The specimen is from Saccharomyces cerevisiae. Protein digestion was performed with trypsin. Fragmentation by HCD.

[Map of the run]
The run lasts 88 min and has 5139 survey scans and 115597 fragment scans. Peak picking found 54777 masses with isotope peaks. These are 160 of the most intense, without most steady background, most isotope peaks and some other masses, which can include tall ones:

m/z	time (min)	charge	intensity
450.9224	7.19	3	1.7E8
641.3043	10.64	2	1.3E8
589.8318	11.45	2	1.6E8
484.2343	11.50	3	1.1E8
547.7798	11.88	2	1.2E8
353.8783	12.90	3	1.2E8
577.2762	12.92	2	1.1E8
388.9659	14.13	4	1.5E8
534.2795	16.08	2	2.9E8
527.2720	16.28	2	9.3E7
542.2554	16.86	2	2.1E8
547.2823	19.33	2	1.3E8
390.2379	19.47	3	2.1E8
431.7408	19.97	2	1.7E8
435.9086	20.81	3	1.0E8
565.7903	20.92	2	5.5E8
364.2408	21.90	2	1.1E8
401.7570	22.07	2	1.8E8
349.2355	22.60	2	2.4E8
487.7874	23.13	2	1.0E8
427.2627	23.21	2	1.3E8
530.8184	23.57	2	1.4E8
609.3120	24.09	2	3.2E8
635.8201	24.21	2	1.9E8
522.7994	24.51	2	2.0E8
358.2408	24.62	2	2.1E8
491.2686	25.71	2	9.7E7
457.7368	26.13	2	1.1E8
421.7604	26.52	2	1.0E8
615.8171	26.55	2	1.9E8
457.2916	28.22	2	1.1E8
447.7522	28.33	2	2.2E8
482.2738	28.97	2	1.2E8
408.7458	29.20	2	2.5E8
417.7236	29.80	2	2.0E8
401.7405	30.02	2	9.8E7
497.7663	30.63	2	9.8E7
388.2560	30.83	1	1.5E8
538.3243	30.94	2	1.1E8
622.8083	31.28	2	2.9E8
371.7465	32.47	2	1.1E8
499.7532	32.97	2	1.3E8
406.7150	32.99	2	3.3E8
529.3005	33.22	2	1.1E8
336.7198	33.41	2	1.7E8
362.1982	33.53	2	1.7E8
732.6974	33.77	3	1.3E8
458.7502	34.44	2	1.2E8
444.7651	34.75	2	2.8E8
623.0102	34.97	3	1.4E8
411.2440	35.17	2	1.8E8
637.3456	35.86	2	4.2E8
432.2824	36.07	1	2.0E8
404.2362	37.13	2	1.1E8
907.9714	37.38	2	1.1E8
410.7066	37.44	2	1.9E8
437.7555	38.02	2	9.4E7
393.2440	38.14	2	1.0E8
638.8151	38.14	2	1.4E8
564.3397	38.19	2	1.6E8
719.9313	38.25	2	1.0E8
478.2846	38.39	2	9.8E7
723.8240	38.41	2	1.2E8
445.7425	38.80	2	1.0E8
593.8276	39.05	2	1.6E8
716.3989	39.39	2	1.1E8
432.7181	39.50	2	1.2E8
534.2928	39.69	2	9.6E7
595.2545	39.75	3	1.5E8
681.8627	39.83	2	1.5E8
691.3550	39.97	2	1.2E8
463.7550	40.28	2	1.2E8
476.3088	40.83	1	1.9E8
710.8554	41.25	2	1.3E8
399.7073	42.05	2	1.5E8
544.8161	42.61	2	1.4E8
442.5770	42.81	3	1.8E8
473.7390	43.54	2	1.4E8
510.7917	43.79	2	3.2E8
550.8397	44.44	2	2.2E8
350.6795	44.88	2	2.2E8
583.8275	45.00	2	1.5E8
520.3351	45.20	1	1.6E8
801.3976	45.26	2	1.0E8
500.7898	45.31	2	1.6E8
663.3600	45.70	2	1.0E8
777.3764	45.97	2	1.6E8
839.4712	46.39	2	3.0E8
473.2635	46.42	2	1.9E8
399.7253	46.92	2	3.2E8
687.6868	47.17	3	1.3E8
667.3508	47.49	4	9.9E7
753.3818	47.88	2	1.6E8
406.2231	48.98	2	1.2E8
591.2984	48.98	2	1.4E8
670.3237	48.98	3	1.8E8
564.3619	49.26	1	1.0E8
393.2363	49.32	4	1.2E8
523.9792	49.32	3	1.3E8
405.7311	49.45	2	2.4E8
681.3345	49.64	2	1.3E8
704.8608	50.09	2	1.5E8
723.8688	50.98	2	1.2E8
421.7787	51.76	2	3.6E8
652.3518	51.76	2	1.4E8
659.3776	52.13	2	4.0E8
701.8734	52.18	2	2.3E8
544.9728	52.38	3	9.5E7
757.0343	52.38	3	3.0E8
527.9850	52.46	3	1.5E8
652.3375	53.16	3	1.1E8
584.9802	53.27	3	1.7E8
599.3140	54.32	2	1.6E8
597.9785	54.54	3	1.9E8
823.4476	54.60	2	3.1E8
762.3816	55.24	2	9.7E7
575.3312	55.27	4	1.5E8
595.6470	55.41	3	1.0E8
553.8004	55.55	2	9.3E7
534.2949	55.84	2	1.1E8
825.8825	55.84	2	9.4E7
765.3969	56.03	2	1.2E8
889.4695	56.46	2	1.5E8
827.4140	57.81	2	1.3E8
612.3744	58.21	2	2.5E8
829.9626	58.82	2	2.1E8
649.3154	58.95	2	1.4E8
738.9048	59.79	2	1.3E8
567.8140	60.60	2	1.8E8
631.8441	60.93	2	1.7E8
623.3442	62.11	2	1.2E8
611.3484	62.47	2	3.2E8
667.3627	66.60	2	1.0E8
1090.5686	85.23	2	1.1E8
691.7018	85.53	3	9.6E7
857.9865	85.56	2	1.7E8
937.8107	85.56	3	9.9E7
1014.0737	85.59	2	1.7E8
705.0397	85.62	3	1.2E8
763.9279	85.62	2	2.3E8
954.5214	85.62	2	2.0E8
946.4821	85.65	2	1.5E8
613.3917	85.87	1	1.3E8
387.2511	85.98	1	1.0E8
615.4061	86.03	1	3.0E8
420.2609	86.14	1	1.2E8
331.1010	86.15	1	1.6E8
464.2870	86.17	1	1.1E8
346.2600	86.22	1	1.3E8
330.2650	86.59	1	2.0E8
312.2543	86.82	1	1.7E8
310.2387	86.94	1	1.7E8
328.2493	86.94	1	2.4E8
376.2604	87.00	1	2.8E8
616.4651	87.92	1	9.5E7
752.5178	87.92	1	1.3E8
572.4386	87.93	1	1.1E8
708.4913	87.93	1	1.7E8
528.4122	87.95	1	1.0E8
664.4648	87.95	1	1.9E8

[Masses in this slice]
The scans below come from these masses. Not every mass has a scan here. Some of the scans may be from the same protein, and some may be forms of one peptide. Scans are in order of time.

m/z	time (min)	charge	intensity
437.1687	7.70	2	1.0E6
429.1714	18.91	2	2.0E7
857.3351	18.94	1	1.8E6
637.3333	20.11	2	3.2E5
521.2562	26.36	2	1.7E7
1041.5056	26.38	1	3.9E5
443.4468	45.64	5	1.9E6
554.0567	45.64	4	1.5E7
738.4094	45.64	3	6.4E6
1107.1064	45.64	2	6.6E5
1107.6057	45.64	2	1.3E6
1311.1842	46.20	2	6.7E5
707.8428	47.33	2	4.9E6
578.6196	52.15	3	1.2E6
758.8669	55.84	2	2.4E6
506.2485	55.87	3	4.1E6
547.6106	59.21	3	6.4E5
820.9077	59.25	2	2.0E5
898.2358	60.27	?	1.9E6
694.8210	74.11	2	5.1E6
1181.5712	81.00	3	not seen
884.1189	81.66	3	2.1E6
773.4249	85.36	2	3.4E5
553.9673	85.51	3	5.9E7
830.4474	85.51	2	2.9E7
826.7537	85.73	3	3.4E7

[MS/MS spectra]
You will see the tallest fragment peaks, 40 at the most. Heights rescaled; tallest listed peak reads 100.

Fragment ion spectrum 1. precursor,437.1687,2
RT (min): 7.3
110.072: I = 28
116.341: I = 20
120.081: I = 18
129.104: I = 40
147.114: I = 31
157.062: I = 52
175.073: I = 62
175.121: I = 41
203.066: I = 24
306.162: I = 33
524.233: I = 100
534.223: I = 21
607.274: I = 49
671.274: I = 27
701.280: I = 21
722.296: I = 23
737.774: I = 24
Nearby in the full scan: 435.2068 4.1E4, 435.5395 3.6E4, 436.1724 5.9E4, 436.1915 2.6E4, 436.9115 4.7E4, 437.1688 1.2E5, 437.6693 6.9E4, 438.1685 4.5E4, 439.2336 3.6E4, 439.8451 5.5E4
Interpretation: SDM(ox)SMMR
Confidence in the match: 95%
From: Cytochrome b-c1 complex subunit 1, mitochondrial (COR1, P07256)
Fragment annotation:
mz,ion
175.07,a2
175.12,y1
203.07,b2
306.16,y2
524.23,y4
607.27,y5-CH4SO
671.27,y5

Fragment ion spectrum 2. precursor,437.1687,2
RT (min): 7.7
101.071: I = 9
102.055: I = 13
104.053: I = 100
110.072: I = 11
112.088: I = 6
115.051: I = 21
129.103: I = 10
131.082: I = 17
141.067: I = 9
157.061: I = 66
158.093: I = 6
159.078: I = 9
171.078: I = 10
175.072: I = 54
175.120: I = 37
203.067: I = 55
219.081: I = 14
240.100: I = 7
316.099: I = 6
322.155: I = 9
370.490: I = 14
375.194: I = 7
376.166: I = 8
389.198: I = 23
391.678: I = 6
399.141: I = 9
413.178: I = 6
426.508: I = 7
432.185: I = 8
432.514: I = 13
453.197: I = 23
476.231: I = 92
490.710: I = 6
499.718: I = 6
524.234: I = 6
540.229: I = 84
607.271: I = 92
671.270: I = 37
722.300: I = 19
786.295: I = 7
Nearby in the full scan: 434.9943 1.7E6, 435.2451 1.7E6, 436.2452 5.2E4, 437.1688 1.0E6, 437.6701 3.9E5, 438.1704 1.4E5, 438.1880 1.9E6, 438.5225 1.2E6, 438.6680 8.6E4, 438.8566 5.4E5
Same precursor as scan 1 and at about the same time. A modification may sit on another residue here, which would move the fragments between the two sites. Recurring here: scan 1's b2, y1 and y5.
Interpretation: SDMSMM(ox)R
Confidence in the match: 90%
Close rivals: SDMSM(ox)MR - 5%
Too few site-determining ions to place the modification firmly.
From: Cytochrome b-c1 complex subunit 1, mitochondrial (COR1, P07256)
Fragment annotation (first sequence):
mz,ion
104.05,imm(M)
112.09,imm(R-NH3)
158.09,y1-NH3
175.07,a2
175.12,y1
203.07,b2
219.08,MS internal
316.10,b3-H2O
322.16,y2
389.20,y3-CH4SO
453.20,y3
476.23,y4-CH4SO
540.23,y4
607.27,y5-CH4SO
671.27,y5
722.30,y6-CH4SO
786.30,y6

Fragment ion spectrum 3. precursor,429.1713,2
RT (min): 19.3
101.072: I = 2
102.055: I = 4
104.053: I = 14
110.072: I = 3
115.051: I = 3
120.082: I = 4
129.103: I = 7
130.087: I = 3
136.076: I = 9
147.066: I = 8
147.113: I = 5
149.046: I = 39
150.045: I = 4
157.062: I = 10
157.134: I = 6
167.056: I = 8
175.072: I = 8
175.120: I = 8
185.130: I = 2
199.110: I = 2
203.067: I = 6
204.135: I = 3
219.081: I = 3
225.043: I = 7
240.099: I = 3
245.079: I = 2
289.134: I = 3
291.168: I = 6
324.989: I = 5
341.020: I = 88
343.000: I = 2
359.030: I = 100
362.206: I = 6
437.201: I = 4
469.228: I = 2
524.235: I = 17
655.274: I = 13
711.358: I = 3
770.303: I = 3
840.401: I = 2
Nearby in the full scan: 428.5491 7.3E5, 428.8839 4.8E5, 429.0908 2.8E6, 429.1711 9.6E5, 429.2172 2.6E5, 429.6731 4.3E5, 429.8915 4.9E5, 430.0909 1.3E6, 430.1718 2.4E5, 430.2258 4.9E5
Against scan 1, the neutral mass is about 15.99 Da lighter. Recurring here: scan 1's b2, y1 and y4. Shifted by that mass: that scan's y5 to 655.27.
Interpretation: SDMSMMR
Confidence in the match: 99%
From: Cytochrome b-c1 complex subunit 1, mitochondrial (COR1, P07256)
Fragment annotation:
mz,ion
104.05,imm(M)
175.07,a2
175.12,y1
203.07,b2
289.13,y2-NH3
437.20,y3
524.24,y4
655.27,y5
770.30,y6

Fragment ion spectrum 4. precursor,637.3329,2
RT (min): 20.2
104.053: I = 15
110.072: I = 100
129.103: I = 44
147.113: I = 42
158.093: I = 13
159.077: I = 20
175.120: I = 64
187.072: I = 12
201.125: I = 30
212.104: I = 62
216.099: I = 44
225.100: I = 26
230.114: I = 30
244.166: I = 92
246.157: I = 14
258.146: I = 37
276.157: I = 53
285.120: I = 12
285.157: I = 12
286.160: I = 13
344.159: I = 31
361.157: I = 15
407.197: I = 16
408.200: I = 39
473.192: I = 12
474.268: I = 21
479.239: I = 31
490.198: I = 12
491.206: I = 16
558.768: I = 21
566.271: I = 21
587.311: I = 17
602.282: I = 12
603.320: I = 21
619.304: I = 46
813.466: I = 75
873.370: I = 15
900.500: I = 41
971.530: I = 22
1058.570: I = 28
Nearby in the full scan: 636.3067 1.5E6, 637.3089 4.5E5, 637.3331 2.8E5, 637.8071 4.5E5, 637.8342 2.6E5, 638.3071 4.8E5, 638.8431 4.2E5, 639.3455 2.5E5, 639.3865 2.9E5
Interpretation: NTSASPISGGNLR
Confidence in the match: 99%
From: Delta-1-pyrroline-5-carboxylate dehydrogenase, mitochondrial (PUT2, P07275)
Fragment annotation:
mz,ion
158.09,y1-NH3
175.12,y1
216.10,b2
258.15,ISG internal
285.12,b3-H2O
285.16,GNL internal
603.32,y6
813.47,y8
900.50,y9
971.53,y10
1058.57,y11

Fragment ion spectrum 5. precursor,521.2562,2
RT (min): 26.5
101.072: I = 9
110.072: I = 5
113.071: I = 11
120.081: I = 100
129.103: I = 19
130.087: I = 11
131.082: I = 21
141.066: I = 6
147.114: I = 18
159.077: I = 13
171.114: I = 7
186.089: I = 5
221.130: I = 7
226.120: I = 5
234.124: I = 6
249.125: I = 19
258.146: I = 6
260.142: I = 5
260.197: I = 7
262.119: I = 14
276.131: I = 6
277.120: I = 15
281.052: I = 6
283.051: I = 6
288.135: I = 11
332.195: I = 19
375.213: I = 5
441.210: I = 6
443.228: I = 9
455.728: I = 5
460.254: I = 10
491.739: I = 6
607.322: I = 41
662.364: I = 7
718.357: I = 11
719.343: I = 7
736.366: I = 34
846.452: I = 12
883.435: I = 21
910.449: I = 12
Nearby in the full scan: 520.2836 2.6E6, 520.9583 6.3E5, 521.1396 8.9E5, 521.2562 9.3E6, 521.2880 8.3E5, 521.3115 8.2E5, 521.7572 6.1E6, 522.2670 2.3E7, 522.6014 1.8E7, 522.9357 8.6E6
Interpretation: GTFEFQGQK
Confidence in the match: 99%
From: Delta-1-pyrroline-5-carboxylate dehydrogenase, mitochondrial (PUT2, P07275)
Fragment annotation:
mz,ion
101.07,imm(Q)
120.08,imm(F)
129.10,y1-H2O
130.09,y1-NH3
131.08,a2
141.07,b2-H2O
147.11,y1
159.08,b2
186.09,QG internal
221.13,TF-CO internal
249.13,TF internal
258.15,y2-NH3
277.12,FE internal
288.14,b3-H2O
332.20,y3
443.23,y4-NH3
460.25,y4
607.32,y5
718.36,y6-H2O
719.34,y6-NH3
736.37,y6
883.44,y7

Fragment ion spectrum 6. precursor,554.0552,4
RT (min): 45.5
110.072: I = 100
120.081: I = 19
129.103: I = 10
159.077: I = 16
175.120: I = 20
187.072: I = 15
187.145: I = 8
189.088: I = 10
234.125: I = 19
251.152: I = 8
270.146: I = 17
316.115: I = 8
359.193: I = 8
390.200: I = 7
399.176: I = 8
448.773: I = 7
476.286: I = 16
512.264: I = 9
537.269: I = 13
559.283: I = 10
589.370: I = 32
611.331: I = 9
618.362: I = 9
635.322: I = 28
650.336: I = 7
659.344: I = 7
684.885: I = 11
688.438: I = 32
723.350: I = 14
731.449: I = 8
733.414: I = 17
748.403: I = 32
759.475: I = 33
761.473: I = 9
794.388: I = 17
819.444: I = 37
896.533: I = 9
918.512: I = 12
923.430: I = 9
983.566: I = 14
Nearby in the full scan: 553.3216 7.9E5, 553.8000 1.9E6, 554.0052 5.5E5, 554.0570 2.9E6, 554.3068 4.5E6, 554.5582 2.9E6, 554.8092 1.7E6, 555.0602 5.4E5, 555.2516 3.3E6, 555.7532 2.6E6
Interpretation: NFHLVHPSANISHAVLSTIR
Confidence in the match: 99%
From: Delta-1-pyrroline-5-carboxylate dehydrogenase, mitochondrial (PUT2, P07275)
Fragment annotation:
mz,ion
110.07,imm(H)
120.08,imm(F)
159.08,SA internal
175.12,y1
234.13,a2
251.15,HL internal
399.18,b3
448.77,y8^2+
476.29,y4
512.26,b4
559.28,b10^2+
589.37,y5
611.33,b5
650.34,b12-H2O^2+
659.34,b12^2+
684.89,y13^2+
688.44,y6
733.41,y14^2+
759.48,y7
896.53,y8
983.57,y9
Probable second peptide in the scan: STVAISEIMR/2 at m/z 553.80, with b2 189.09, b4 359.19, y5 635.32, y6 748.40, y7 819.44, y8 918.51

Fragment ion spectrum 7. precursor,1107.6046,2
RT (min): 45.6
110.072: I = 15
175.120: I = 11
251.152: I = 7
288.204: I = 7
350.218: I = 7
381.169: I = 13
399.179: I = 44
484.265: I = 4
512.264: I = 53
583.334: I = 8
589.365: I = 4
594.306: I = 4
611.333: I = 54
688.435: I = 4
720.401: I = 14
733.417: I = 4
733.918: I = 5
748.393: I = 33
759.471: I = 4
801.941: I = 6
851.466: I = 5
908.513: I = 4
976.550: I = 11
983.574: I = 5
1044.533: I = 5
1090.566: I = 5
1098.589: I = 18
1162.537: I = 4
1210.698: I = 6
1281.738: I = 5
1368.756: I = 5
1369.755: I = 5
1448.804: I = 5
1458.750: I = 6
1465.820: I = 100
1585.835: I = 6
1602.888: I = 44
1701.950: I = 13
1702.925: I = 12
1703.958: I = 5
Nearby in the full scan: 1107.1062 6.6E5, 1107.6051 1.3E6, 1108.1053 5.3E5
Interpretation: NFHLVHPSANISHAVLSTIR with an M+1 precursor
Confidence in the match: 99%
From: Delta-1-pyrroline-5-carboxylate dehydrogenase, mitochondrial (PUT2, P07275)
Fragment annotation:
mz,ion
110.07,imm(H)
175.12,y1
251.15,HL internal
288.20,y2
350.22,HLV internal
381.17,b3-H2O
399.18,b3
484.27,a4
512.26,b4
583.33,a5
589.37,y5
594.31,b5-NH3
611.33,b5
688.44,y6
720.40,a6
733.42,y14^2+
733.92,y14^2+ 13C
748.39,b6
759.47,y7
801.94,y15^2+
851.47,y16^2+
976.55,y18^2+
983.57,y9
1098.59,p-NH3^2+
1210.70,y11
1281.74,y12
1368.76,y13
1369.76,y13 13C
1448.80,y14-NH3
1465.82,y14
1585.84,y15-NH3
1602.89,y15
1701.95,y16

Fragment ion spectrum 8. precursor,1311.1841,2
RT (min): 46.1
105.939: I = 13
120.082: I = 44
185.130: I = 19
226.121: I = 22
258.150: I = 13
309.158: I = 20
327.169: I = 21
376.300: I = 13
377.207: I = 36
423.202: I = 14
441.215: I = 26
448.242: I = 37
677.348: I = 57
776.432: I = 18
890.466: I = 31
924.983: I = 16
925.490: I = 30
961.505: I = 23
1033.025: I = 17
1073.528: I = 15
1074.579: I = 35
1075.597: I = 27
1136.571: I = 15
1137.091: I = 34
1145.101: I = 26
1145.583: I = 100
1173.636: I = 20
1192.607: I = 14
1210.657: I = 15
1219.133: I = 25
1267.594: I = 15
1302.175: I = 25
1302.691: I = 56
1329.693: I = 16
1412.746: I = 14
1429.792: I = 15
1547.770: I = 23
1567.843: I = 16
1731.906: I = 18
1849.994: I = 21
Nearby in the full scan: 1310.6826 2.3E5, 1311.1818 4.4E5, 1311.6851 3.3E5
Interpretation: ALFPQTNPANHQQ(deam)VLANVTQATEK
Confidence in the match: 40%
Close rivals: ALFPQTNPAN(deam)HQQVLANVTQATEK - 30%; ALFPQTN(deam)PANHQQVLANVTQATEK - 15%; other - 15%
From: Delta-1-pyrroline-5-carboxylate dehydrogenase, mitochondrial (PUT2, P07275), if the peptide is right
Fragment annotation (first sequence):
mz,ion
120.08,imm(F)
185.13,b2
226.12,PQ internal
258.15,y2-H2O
309.16,PQT-H2O internal
327.17,PQT internal
377.21,y3
441.22,PQTN internal
448.24,y4
677.35,y6
776.43,y7
890.47,y8
925.49,y17^2+
961.51,y9
1033.03,y19^2+
1074.58,y10
1136.57,y21-H2O^2+
1137.09,y21-NH3^2+
1145.58,y21^2+
1173.64,y11
1219.13,y22^2+
1302.18,p-H2O^2+
1302.69,y12
1412.75,y13-H2O
1547.77,b14
1567.84,y14
1731.91,b16

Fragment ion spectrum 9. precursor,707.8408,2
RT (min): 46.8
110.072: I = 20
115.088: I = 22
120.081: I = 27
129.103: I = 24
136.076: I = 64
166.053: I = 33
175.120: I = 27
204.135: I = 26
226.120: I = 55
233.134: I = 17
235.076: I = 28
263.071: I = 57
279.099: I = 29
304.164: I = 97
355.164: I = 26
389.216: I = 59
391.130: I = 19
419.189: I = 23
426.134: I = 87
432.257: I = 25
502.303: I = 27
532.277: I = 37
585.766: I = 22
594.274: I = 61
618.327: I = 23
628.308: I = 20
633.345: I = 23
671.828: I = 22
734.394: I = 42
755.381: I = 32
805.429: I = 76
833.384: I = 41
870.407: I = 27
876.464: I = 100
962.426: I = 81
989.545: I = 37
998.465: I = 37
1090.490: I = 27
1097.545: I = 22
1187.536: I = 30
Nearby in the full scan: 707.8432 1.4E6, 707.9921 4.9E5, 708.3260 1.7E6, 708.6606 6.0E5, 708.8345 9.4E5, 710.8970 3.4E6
Interpretation: YDM(ox)LAATMLGQGK
Confidence in the match: 99%
From: Delta-1-pyrroline-5-carboxylate dehydrogenase, mitochondrial (PUT2, P07275)
Fragment annotation:
mz,ion
129.10,y1-H2O
136.08,imm(Y)
204.14,y2
279.10,b2
389.22,y4
426.13,b3
502.30,y5
633.35,y6
734.39,y7
805.43,y8
876.46,y9
989.55,y10

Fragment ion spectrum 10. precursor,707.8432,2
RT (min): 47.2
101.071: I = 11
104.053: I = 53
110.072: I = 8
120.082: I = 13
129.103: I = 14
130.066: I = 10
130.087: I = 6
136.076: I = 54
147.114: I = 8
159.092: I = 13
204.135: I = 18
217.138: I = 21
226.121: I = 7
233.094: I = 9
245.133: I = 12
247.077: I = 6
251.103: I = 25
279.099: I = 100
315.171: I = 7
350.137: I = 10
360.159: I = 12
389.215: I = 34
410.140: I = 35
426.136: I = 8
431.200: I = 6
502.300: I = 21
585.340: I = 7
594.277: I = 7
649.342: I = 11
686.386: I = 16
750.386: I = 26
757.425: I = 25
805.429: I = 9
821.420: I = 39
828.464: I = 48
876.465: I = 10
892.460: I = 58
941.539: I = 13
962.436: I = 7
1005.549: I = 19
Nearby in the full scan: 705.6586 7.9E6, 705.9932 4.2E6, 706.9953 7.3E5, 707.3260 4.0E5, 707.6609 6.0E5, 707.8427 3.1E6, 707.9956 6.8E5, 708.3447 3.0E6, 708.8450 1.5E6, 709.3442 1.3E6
The same precursor as scan 9 and at about the same time. A modification may sit on another residue here, which would move the fragments between the two sites. Shared peaks include scan 9's b2, y2, y4 and y5.
Interpretation: YDMLAATM(ox)LGQGK
Confidence in the match: 99%
From: Delta-1-pyrroline-5-carboxylate dehydrogenase, mitochondrial (PUT2, P07275)
Fragment annotation:
mz,ion
101.07,imm(Q)
104.05,imm(M)
129.10,y1-H2O
130.09,y1-NH3
136.08,imm(Y)
147.11,y1
204.14,y2
217.14,ML-CO internal
245.13,ML internal
247.08,DM internal
251.10,a2
279.10,b2
315.17,y3-NH3
360.16,DML internal
389.22,y4
410.14,b3
431.20,DMLA internal
502.30,y5
585.34,y6-CH4SO
649.34,y6
686.39,y7-CH4SO
750.39,y7
757.43,y8-CH4SO
821.42,y8
828.46,y9-CH4SO
892.46,y9
1005.55,y10

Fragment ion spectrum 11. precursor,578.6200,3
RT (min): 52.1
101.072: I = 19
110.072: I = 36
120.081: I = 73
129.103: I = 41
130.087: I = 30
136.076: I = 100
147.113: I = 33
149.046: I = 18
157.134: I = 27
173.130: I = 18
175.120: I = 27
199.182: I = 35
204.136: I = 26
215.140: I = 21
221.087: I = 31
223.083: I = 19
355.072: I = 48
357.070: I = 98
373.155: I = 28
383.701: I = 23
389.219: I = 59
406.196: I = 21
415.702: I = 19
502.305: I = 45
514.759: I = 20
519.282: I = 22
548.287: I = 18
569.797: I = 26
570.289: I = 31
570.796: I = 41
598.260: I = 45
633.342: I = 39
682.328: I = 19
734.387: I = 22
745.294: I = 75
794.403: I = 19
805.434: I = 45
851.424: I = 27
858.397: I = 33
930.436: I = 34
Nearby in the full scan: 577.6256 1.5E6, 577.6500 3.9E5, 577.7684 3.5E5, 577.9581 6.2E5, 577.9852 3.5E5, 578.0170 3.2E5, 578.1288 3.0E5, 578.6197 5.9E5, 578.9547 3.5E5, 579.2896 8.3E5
Relative to scan 10, the neutral mass is about 319.17 Da heavier. The peaks in common include scan 10's y1, y2, y4 and y5. Shifted by that mass: that scan's b2 to 598.26 (b4 here).
Interpretation: YRYDM(ox)LAATMLGQGK
Confidence in the match: 99%
From: Delta-1-pyrroline-5-carboxylate dehydrogenase, mitochondrial (PUT2, P07275)
Fragment annotation:
mz,ion
101.07,imm(Q)
129.10,y1-H2O
130.09,y1-NH3
136.08,imm(Y)
147.11,y1
204.14,y2
373.16,b5^2+
389.22,y4
502.31,y5
598.26,b4
633.34,y6
734.39,y7
745.29,b5
805.43,y8
858.40,b6

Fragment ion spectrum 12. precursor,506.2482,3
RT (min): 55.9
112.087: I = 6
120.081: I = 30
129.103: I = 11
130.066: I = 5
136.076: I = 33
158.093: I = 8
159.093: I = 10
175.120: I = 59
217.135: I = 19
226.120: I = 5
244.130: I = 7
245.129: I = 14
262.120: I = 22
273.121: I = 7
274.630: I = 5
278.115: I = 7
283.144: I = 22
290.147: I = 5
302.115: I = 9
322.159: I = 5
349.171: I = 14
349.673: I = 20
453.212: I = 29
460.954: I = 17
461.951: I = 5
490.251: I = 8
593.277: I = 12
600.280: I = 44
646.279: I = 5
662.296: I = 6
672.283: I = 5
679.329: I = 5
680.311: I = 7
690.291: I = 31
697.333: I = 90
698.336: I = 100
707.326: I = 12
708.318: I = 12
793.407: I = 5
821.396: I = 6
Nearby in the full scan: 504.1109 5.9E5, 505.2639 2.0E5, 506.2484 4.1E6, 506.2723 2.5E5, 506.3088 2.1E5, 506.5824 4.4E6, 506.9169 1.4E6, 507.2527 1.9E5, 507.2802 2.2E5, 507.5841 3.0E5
Interpretation: KDWYNLPFYDR
Confidence in the match: 99%
From: Delta-1-pyrroline-5-carboxylate dehydrogenase, mitochondrial (PUT2, P07275)
Fragment annotation:
mz,ion
112.09,imm(R-NH3)
120.08,imm(F)
136.08,imm(Y)
158.09,y1-NH3
159.09,imm(W)
175.12,y1
217.14,PF-CO internal
226.12,b2-H2O
244.13,b2
245.13,PF internal
273.12,y2-NH3
278.12,YN internal
290.15,y2
302.12,DW internal
349.17,y5^2+
453.21,y3
593.28,b4
600.28,y4
679.33,y5-H2O
680.31,y5-NH3
690.29,b5-NH3
697.33,y5

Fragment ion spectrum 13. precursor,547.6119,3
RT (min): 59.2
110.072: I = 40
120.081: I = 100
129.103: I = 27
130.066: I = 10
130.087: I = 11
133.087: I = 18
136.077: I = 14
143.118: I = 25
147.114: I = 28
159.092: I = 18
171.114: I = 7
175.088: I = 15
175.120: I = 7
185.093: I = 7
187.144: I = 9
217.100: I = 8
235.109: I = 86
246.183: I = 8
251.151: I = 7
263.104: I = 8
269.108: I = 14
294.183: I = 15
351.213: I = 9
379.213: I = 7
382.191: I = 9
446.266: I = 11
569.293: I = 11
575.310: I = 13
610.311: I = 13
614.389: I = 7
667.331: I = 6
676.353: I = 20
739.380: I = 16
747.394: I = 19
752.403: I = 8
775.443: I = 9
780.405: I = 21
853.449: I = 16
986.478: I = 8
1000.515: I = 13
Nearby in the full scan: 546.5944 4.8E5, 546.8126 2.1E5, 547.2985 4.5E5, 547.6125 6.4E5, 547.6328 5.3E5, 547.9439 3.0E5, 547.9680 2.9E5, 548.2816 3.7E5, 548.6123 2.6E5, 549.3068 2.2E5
Interpretation: DFGALHFTGSTNVFK
Confidence in the match: 99%
From: Delta-1-pyrroline-5-carboxylate dehydrogenase, mitochondrial (PUT2, P07275)
Fragment annotation:
mz,ion
110.07,imm(H)
120.08,imm(F)
129.10,y1-H2O
130.09,y1-NH3
147.11,y1
235.11,a2
251.15,LH internal
263.10,b2
294.18,y2
379.21,GALH internal
569.29,y10^2+
752.40,y7
853.45,y8
1000.52,y9

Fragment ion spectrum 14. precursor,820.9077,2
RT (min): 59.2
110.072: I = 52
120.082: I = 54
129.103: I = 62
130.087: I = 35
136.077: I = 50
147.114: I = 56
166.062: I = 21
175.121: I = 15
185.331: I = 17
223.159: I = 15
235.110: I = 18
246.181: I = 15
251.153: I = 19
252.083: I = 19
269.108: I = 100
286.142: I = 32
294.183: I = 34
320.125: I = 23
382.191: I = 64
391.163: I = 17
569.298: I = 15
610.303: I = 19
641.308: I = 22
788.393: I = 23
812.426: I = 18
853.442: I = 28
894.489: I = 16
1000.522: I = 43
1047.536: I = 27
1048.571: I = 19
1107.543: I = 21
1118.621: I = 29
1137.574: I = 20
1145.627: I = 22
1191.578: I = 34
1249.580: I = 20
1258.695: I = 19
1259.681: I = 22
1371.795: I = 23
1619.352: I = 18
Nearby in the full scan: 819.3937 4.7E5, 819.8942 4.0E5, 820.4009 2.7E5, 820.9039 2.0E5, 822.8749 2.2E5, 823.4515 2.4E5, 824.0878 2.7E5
The same neutral mass as scan 13, in a different charge state and at about the same time. Shared peaks include that scan's y1, y2, y8 and y9.
Interpretation: DFGALHFTGSTNVFK
Confidence in the match: 99%
From: Delta-1-pyrroline-5-carboxylate dehydrogenase, mitochondrial (PUT2, P07275)
Fragment annotation:
mz,ion
110.07,imm(H)
120.08,imm(F)
129.10,y1-H2O
130.09,y1-NH3
147.11,y1
235.11,a2
294.18,y2
320.13,b3
391.16,b4
641.31,b6
853.44,y8
1000.52,y9
1137.57,y10

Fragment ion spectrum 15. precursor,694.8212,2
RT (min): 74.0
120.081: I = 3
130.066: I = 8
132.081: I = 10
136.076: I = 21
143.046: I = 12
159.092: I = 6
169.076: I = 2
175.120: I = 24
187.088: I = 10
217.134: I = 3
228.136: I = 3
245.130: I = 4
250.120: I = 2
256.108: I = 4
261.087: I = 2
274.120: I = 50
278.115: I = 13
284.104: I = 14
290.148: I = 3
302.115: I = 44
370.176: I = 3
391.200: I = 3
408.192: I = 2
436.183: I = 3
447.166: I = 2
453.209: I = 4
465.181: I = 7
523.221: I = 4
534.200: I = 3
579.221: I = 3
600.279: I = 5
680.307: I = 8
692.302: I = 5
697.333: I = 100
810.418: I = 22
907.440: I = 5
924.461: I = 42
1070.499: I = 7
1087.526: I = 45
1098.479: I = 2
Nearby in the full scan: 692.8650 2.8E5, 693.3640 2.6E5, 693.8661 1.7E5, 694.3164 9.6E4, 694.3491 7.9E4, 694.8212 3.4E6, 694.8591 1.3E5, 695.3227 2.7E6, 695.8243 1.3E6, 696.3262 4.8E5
Against scan 12, the neutral mass is about 128.09 Da lighter. Shared peaks include that scan's y1, y2, y3, y4 and y5. Moved by the same mass: scan 12's b4 to 465.18 (b3 here).
Interpretation: DWYNLPFYDR
Confidence in the match: 99%
From: Delta-1-pyrroline-5-carboxylate dehydrogenase, mitochondrial (PUT2, P07275)
Fragment annotation:
mz,ion
120.08,imm(F)
136.08,imm(Y)
159.09,imm(W)
175.12,y1
217.13,PF-CO internal
228.14,NL internal
245.13,PF internal
250.12,YN-CO internal
274.12,a2
278.12,YN internal
284.10,b2-H2O
290.15,y2
302.12,b2
391.20,YNL internal
408.19,PFY internal
436.18,y3-NH3
447.17,b3-H2O
453.21,y3
465.18,b3
523.22,PFYD internal
579.22,b4
600.28,y4
680.31,y5-NH3
692.30,b5
697.33,y5
810.42,y6
907.44,y7-NH3
924.46,y7
1070.50,y8-NH3
1087.53,y8

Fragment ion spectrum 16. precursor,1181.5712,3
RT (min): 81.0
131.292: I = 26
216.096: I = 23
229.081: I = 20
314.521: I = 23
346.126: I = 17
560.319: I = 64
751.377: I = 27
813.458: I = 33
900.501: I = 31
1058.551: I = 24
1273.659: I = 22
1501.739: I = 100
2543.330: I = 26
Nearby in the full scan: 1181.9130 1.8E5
Interpretation: SEEFLSDM(ox)FGILQSQN(deam)VVPMNTSASPISGGNLR
Confidence in the match: 30%
Close rivals: SEEFLSDM(ox)FGILQSQNVVPMNTSASPISGGNLR with an M+1 precursor - 10%; SEEFLSDM(ox)FGILQ(deam)SQNVVPMNTSASPISGGNLR - 10%; SEEFLSDM(ox)FGILQSQ(deam)NVVPMNTSASPISGGNLR - 5%; other - 45%
The extra dalton could be deamidation or an isotope peak.
From: Delta-1-pyrroline-5-carboxylate dehydrogenase, mitochondrial (PUT2, P07275), if the peptide is right
Fragment annotation (first sequence):
mz,ion
216.10,QS internal
346.13,b3
751.38,y15^2+
813.46,y8
900.50,y9
1058.55,y11
1273.66,y13
1501.74,y15

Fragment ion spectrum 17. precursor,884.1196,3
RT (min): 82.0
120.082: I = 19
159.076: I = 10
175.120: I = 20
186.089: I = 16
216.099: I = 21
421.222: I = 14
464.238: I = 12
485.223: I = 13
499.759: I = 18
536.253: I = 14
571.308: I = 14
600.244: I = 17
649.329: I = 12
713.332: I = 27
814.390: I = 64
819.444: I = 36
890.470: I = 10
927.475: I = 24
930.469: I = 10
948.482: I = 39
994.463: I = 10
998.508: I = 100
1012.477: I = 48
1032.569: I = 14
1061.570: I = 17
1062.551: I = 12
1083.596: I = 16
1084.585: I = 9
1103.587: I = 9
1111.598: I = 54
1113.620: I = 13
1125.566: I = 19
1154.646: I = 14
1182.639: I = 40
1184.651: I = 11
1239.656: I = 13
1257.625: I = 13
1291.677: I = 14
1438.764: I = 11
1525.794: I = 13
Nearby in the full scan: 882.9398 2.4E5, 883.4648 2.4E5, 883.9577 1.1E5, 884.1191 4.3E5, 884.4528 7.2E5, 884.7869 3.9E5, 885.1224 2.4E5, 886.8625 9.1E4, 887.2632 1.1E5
Interpretation: RLWDQDIAIAGTGQIEGLLDYM(ox)R
Confidence in the match: 99%
From: Cytochrome b-c1 complex subunit 1, mitochondrial (COR1, P07256)
Fragment annotation:
mz,ion
159.08,GT internal
175.12,y1
186.09,GQ internal
216.10,GTG internal
421.22,y3-CH4SO
464.24,b7^2+
485.22,y3
499.76,b8^2+
536.25,y4-CH4SO
571.31,b4
600.24,y4
713.33,y5
814.39,b6
819.44,y7-CH4SO
927.48,b7
948.48,y8-CH4SO
994.46,y8-H2O
998.51,b8
1012.48,y8
1061.57,y9-CH4SO
1083.60,a9
1111.60,b9
1125.57,y9
1154.65,a10
1182.64,b10
1239.66,b11
1525.79,b14

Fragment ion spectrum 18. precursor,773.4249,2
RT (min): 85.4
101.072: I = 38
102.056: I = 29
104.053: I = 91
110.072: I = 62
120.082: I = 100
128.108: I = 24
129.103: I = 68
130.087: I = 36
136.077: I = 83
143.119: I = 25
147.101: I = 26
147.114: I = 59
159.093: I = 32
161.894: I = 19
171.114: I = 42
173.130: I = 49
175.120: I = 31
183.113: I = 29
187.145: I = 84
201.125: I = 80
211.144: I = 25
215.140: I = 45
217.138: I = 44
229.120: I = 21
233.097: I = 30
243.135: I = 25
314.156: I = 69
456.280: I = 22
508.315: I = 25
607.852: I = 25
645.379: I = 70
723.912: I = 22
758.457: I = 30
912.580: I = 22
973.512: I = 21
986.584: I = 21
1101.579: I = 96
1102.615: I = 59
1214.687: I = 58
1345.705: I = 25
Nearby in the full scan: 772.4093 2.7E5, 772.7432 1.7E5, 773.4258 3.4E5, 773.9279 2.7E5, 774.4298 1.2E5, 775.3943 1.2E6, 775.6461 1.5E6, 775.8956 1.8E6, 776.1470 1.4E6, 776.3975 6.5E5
Interpretation: VTMIDDLIHFTLK
Confidence in the match: 99%
From: Cytochrome b-c1 complex subunit 1, mitochondrial (COR1, P07256)
Fragment annotation:
mz,ion
104.05,imm(M)
110.07,imm(H)
120.08,imm(F)
129.10,y1-H2O
130.09,y1-NH3
147.11,y1
173.13,a2
183.11,b2-H2O
187.15,TL-CO internal
201.13,b2
215.14,TL internal
229.12,ID internal
233.10,TM internal
314.16,b3-H2O
508.32,y4
607.85,y10^2+
645.38,y5
758.46,y6
986.58,y8
1101.58,y9
1214.69,y10
1345.71,y11

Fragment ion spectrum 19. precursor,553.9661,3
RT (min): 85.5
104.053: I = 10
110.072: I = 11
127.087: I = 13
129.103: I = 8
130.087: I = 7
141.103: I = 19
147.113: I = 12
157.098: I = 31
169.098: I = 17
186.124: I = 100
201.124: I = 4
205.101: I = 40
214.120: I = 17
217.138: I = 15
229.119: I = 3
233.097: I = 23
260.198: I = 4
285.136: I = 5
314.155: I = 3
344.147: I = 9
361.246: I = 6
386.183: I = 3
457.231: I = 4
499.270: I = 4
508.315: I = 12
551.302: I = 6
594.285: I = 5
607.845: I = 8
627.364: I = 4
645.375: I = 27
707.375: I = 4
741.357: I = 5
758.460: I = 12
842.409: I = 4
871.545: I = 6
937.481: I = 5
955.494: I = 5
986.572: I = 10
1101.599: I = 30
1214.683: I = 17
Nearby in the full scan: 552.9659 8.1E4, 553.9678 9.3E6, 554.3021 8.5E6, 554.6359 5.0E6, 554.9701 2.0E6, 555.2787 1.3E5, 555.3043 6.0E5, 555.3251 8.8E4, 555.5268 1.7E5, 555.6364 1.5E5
Against scan 18, the neutral mass is about 114.04 Da heavier. Shared peaks include scan 18's y1, y4, y5, y6, y8, y9, y10 and y10^2+.
Interpretation: NVTMIDDLIHFTLK
Confidence in the match: 99%
From: Cytochrome b-c1 complex subunit 1, mitochondrial (COR1, P07256)
Fragment annotation:
mz,ion
104.05,imm(M)
110.07,imm(H)
129.10,y1-H2O
130.09,y1-NH3
147.11,y1
186.12,a2
201.12,VT internal
205.10,TM-CO internal
214.12,b2
229.12,ID internal
233.10,TM internal
260.20,y2
285.14,HF internal
344.15,IDD internal
361.25,y3
386.18,HFT internal
457.23,IDDL internal
499.27,IHFT internal
508.32,y4
551.30,y9^2+
607.85,y10^2+
627.36,y5-H2O
645.38,y5
758.46,y6
871.55,y7
986.57,y8
1101.60,y9
1214.68,y10

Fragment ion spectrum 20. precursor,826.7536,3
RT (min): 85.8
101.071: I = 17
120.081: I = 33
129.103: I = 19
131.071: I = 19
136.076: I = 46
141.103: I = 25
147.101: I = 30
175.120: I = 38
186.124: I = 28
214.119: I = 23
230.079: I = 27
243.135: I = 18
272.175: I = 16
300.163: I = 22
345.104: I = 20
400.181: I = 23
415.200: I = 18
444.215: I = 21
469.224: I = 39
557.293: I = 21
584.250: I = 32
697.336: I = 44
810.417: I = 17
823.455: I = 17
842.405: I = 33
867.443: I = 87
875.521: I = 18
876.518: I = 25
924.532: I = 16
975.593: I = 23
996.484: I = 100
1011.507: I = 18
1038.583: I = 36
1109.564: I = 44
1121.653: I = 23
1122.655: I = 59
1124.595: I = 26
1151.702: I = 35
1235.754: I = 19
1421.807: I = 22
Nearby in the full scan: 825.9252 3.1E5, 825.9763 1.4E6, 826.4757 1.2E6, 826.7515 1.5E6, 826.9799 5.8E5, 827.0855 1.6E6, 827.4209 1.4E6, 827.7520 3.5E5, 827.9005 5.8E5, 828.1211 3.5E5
Interpretation: LWDQDIAIAGTGQIEGLLDYMR
Confidence in the match: 90%
From: Cytochrome b-c1 complex subunit 1, mitochondrial (COR1, P07256)
Fragment annotation:
mz,ion
101.07,imm(Q)
136.08,imm(Y)
175.12,y1
243.14,IE internal
272.18,a2
415.20,b3
469.22,y3
584.25,y4
697.34,y5
810.42,y6
842.41,b7
867.44,y7
996.48,y8
1109.56,y9

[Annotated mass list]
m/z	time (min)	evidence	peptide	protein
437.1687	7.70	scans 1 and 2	SDM(ox)SMMR	COR1
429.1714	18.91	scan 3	SDMSMMR	COR1
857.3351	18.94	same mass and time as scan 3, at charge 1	SDMSMMR	COR1
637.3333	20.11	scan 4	NTSASPISGGNLR	PUT2
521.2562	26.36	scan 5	GTFEFQGQK	PUT2
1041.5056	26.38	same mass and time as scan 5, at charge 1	GTFEFQGQK	PUT2
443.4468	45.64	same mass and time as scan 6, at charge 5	NFHLVHPSANISHAVLSTIR	PUT2
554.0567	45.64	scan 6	NFHLVHPSANISHAVLSTIR	PUT2
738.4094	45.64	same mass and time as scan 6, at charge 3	NFHLVHPSANISHAVLSTIR	PUT2
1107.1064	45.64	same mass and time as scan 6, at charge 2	NFHLVHPSANISHAVLSTIR	PUT2
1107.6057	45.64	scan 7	NFHLVHPSANISHAVLSTIR with an M+1 precursor	PUT2
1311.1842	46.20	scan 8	ALFPQTNPANHQQ(deam)VLANVTQATEK (only a guess)	PUT2, if the peptide is right
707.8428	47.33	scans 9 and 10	YDMLAATM(ox)LGQGK	PUT2
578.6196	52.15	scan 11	YRYDM(ox)LAATMLGQGK	PUT2
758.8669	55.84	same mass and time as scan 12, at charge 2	KDWYNLPFYDR	PUT2
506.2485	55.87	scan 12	KDWYNLPFYDR	PUT2
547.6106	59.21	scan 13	DFGALHFTGSTNVFK	PUT2
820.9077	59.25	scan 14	DFGALHFTGSTNVFK	PUT2
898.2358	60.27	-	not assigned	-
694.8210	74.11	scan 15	DWYNLPFYDR	PUT2
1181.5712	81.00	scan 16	SEEFLSDM(ox)FGILQSQN(deam)VVPMNTSASPISGGNLR (only a guess)	PUT2, if the peptide is right
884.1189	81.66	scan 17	RLWDQDIAIAGTGQIEGLLDYM(ox)R	COR1
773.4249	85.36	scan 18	VTMIDDLIHFTLK	COR1
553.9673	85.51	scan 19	NVTMIDDLIHFTLK	COR1
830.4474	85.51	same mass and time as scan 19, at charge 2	NVTMIDDLIHFTLK	COR1
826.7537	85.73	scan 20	LWDQDIAIAGTGQIEGLLDYMR	COR1

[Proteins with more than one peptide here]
- Scans 1, 2, 3, 17, 18, 19 and 20: 5 peptides of Cytochrome b-c1 complex subunit 1, mitochondrial (COR1, P07256). These scans cover residues 336-349, 425-447 and 450-456 of its 457 residues.
- Scans 4, 5, 6, 7, 9, 10, 11, 12, 13, 14 and 15: 8 peptides of Delta-1-pyrroline-5-carboxylate dehydrogenase, mitochondrial (PUT2, P07275). These scans cover residues 114-124, 139-153, 279-293, 322-350 and 384-396 of its 575 residues. Scans 8 and 16 may belong here too.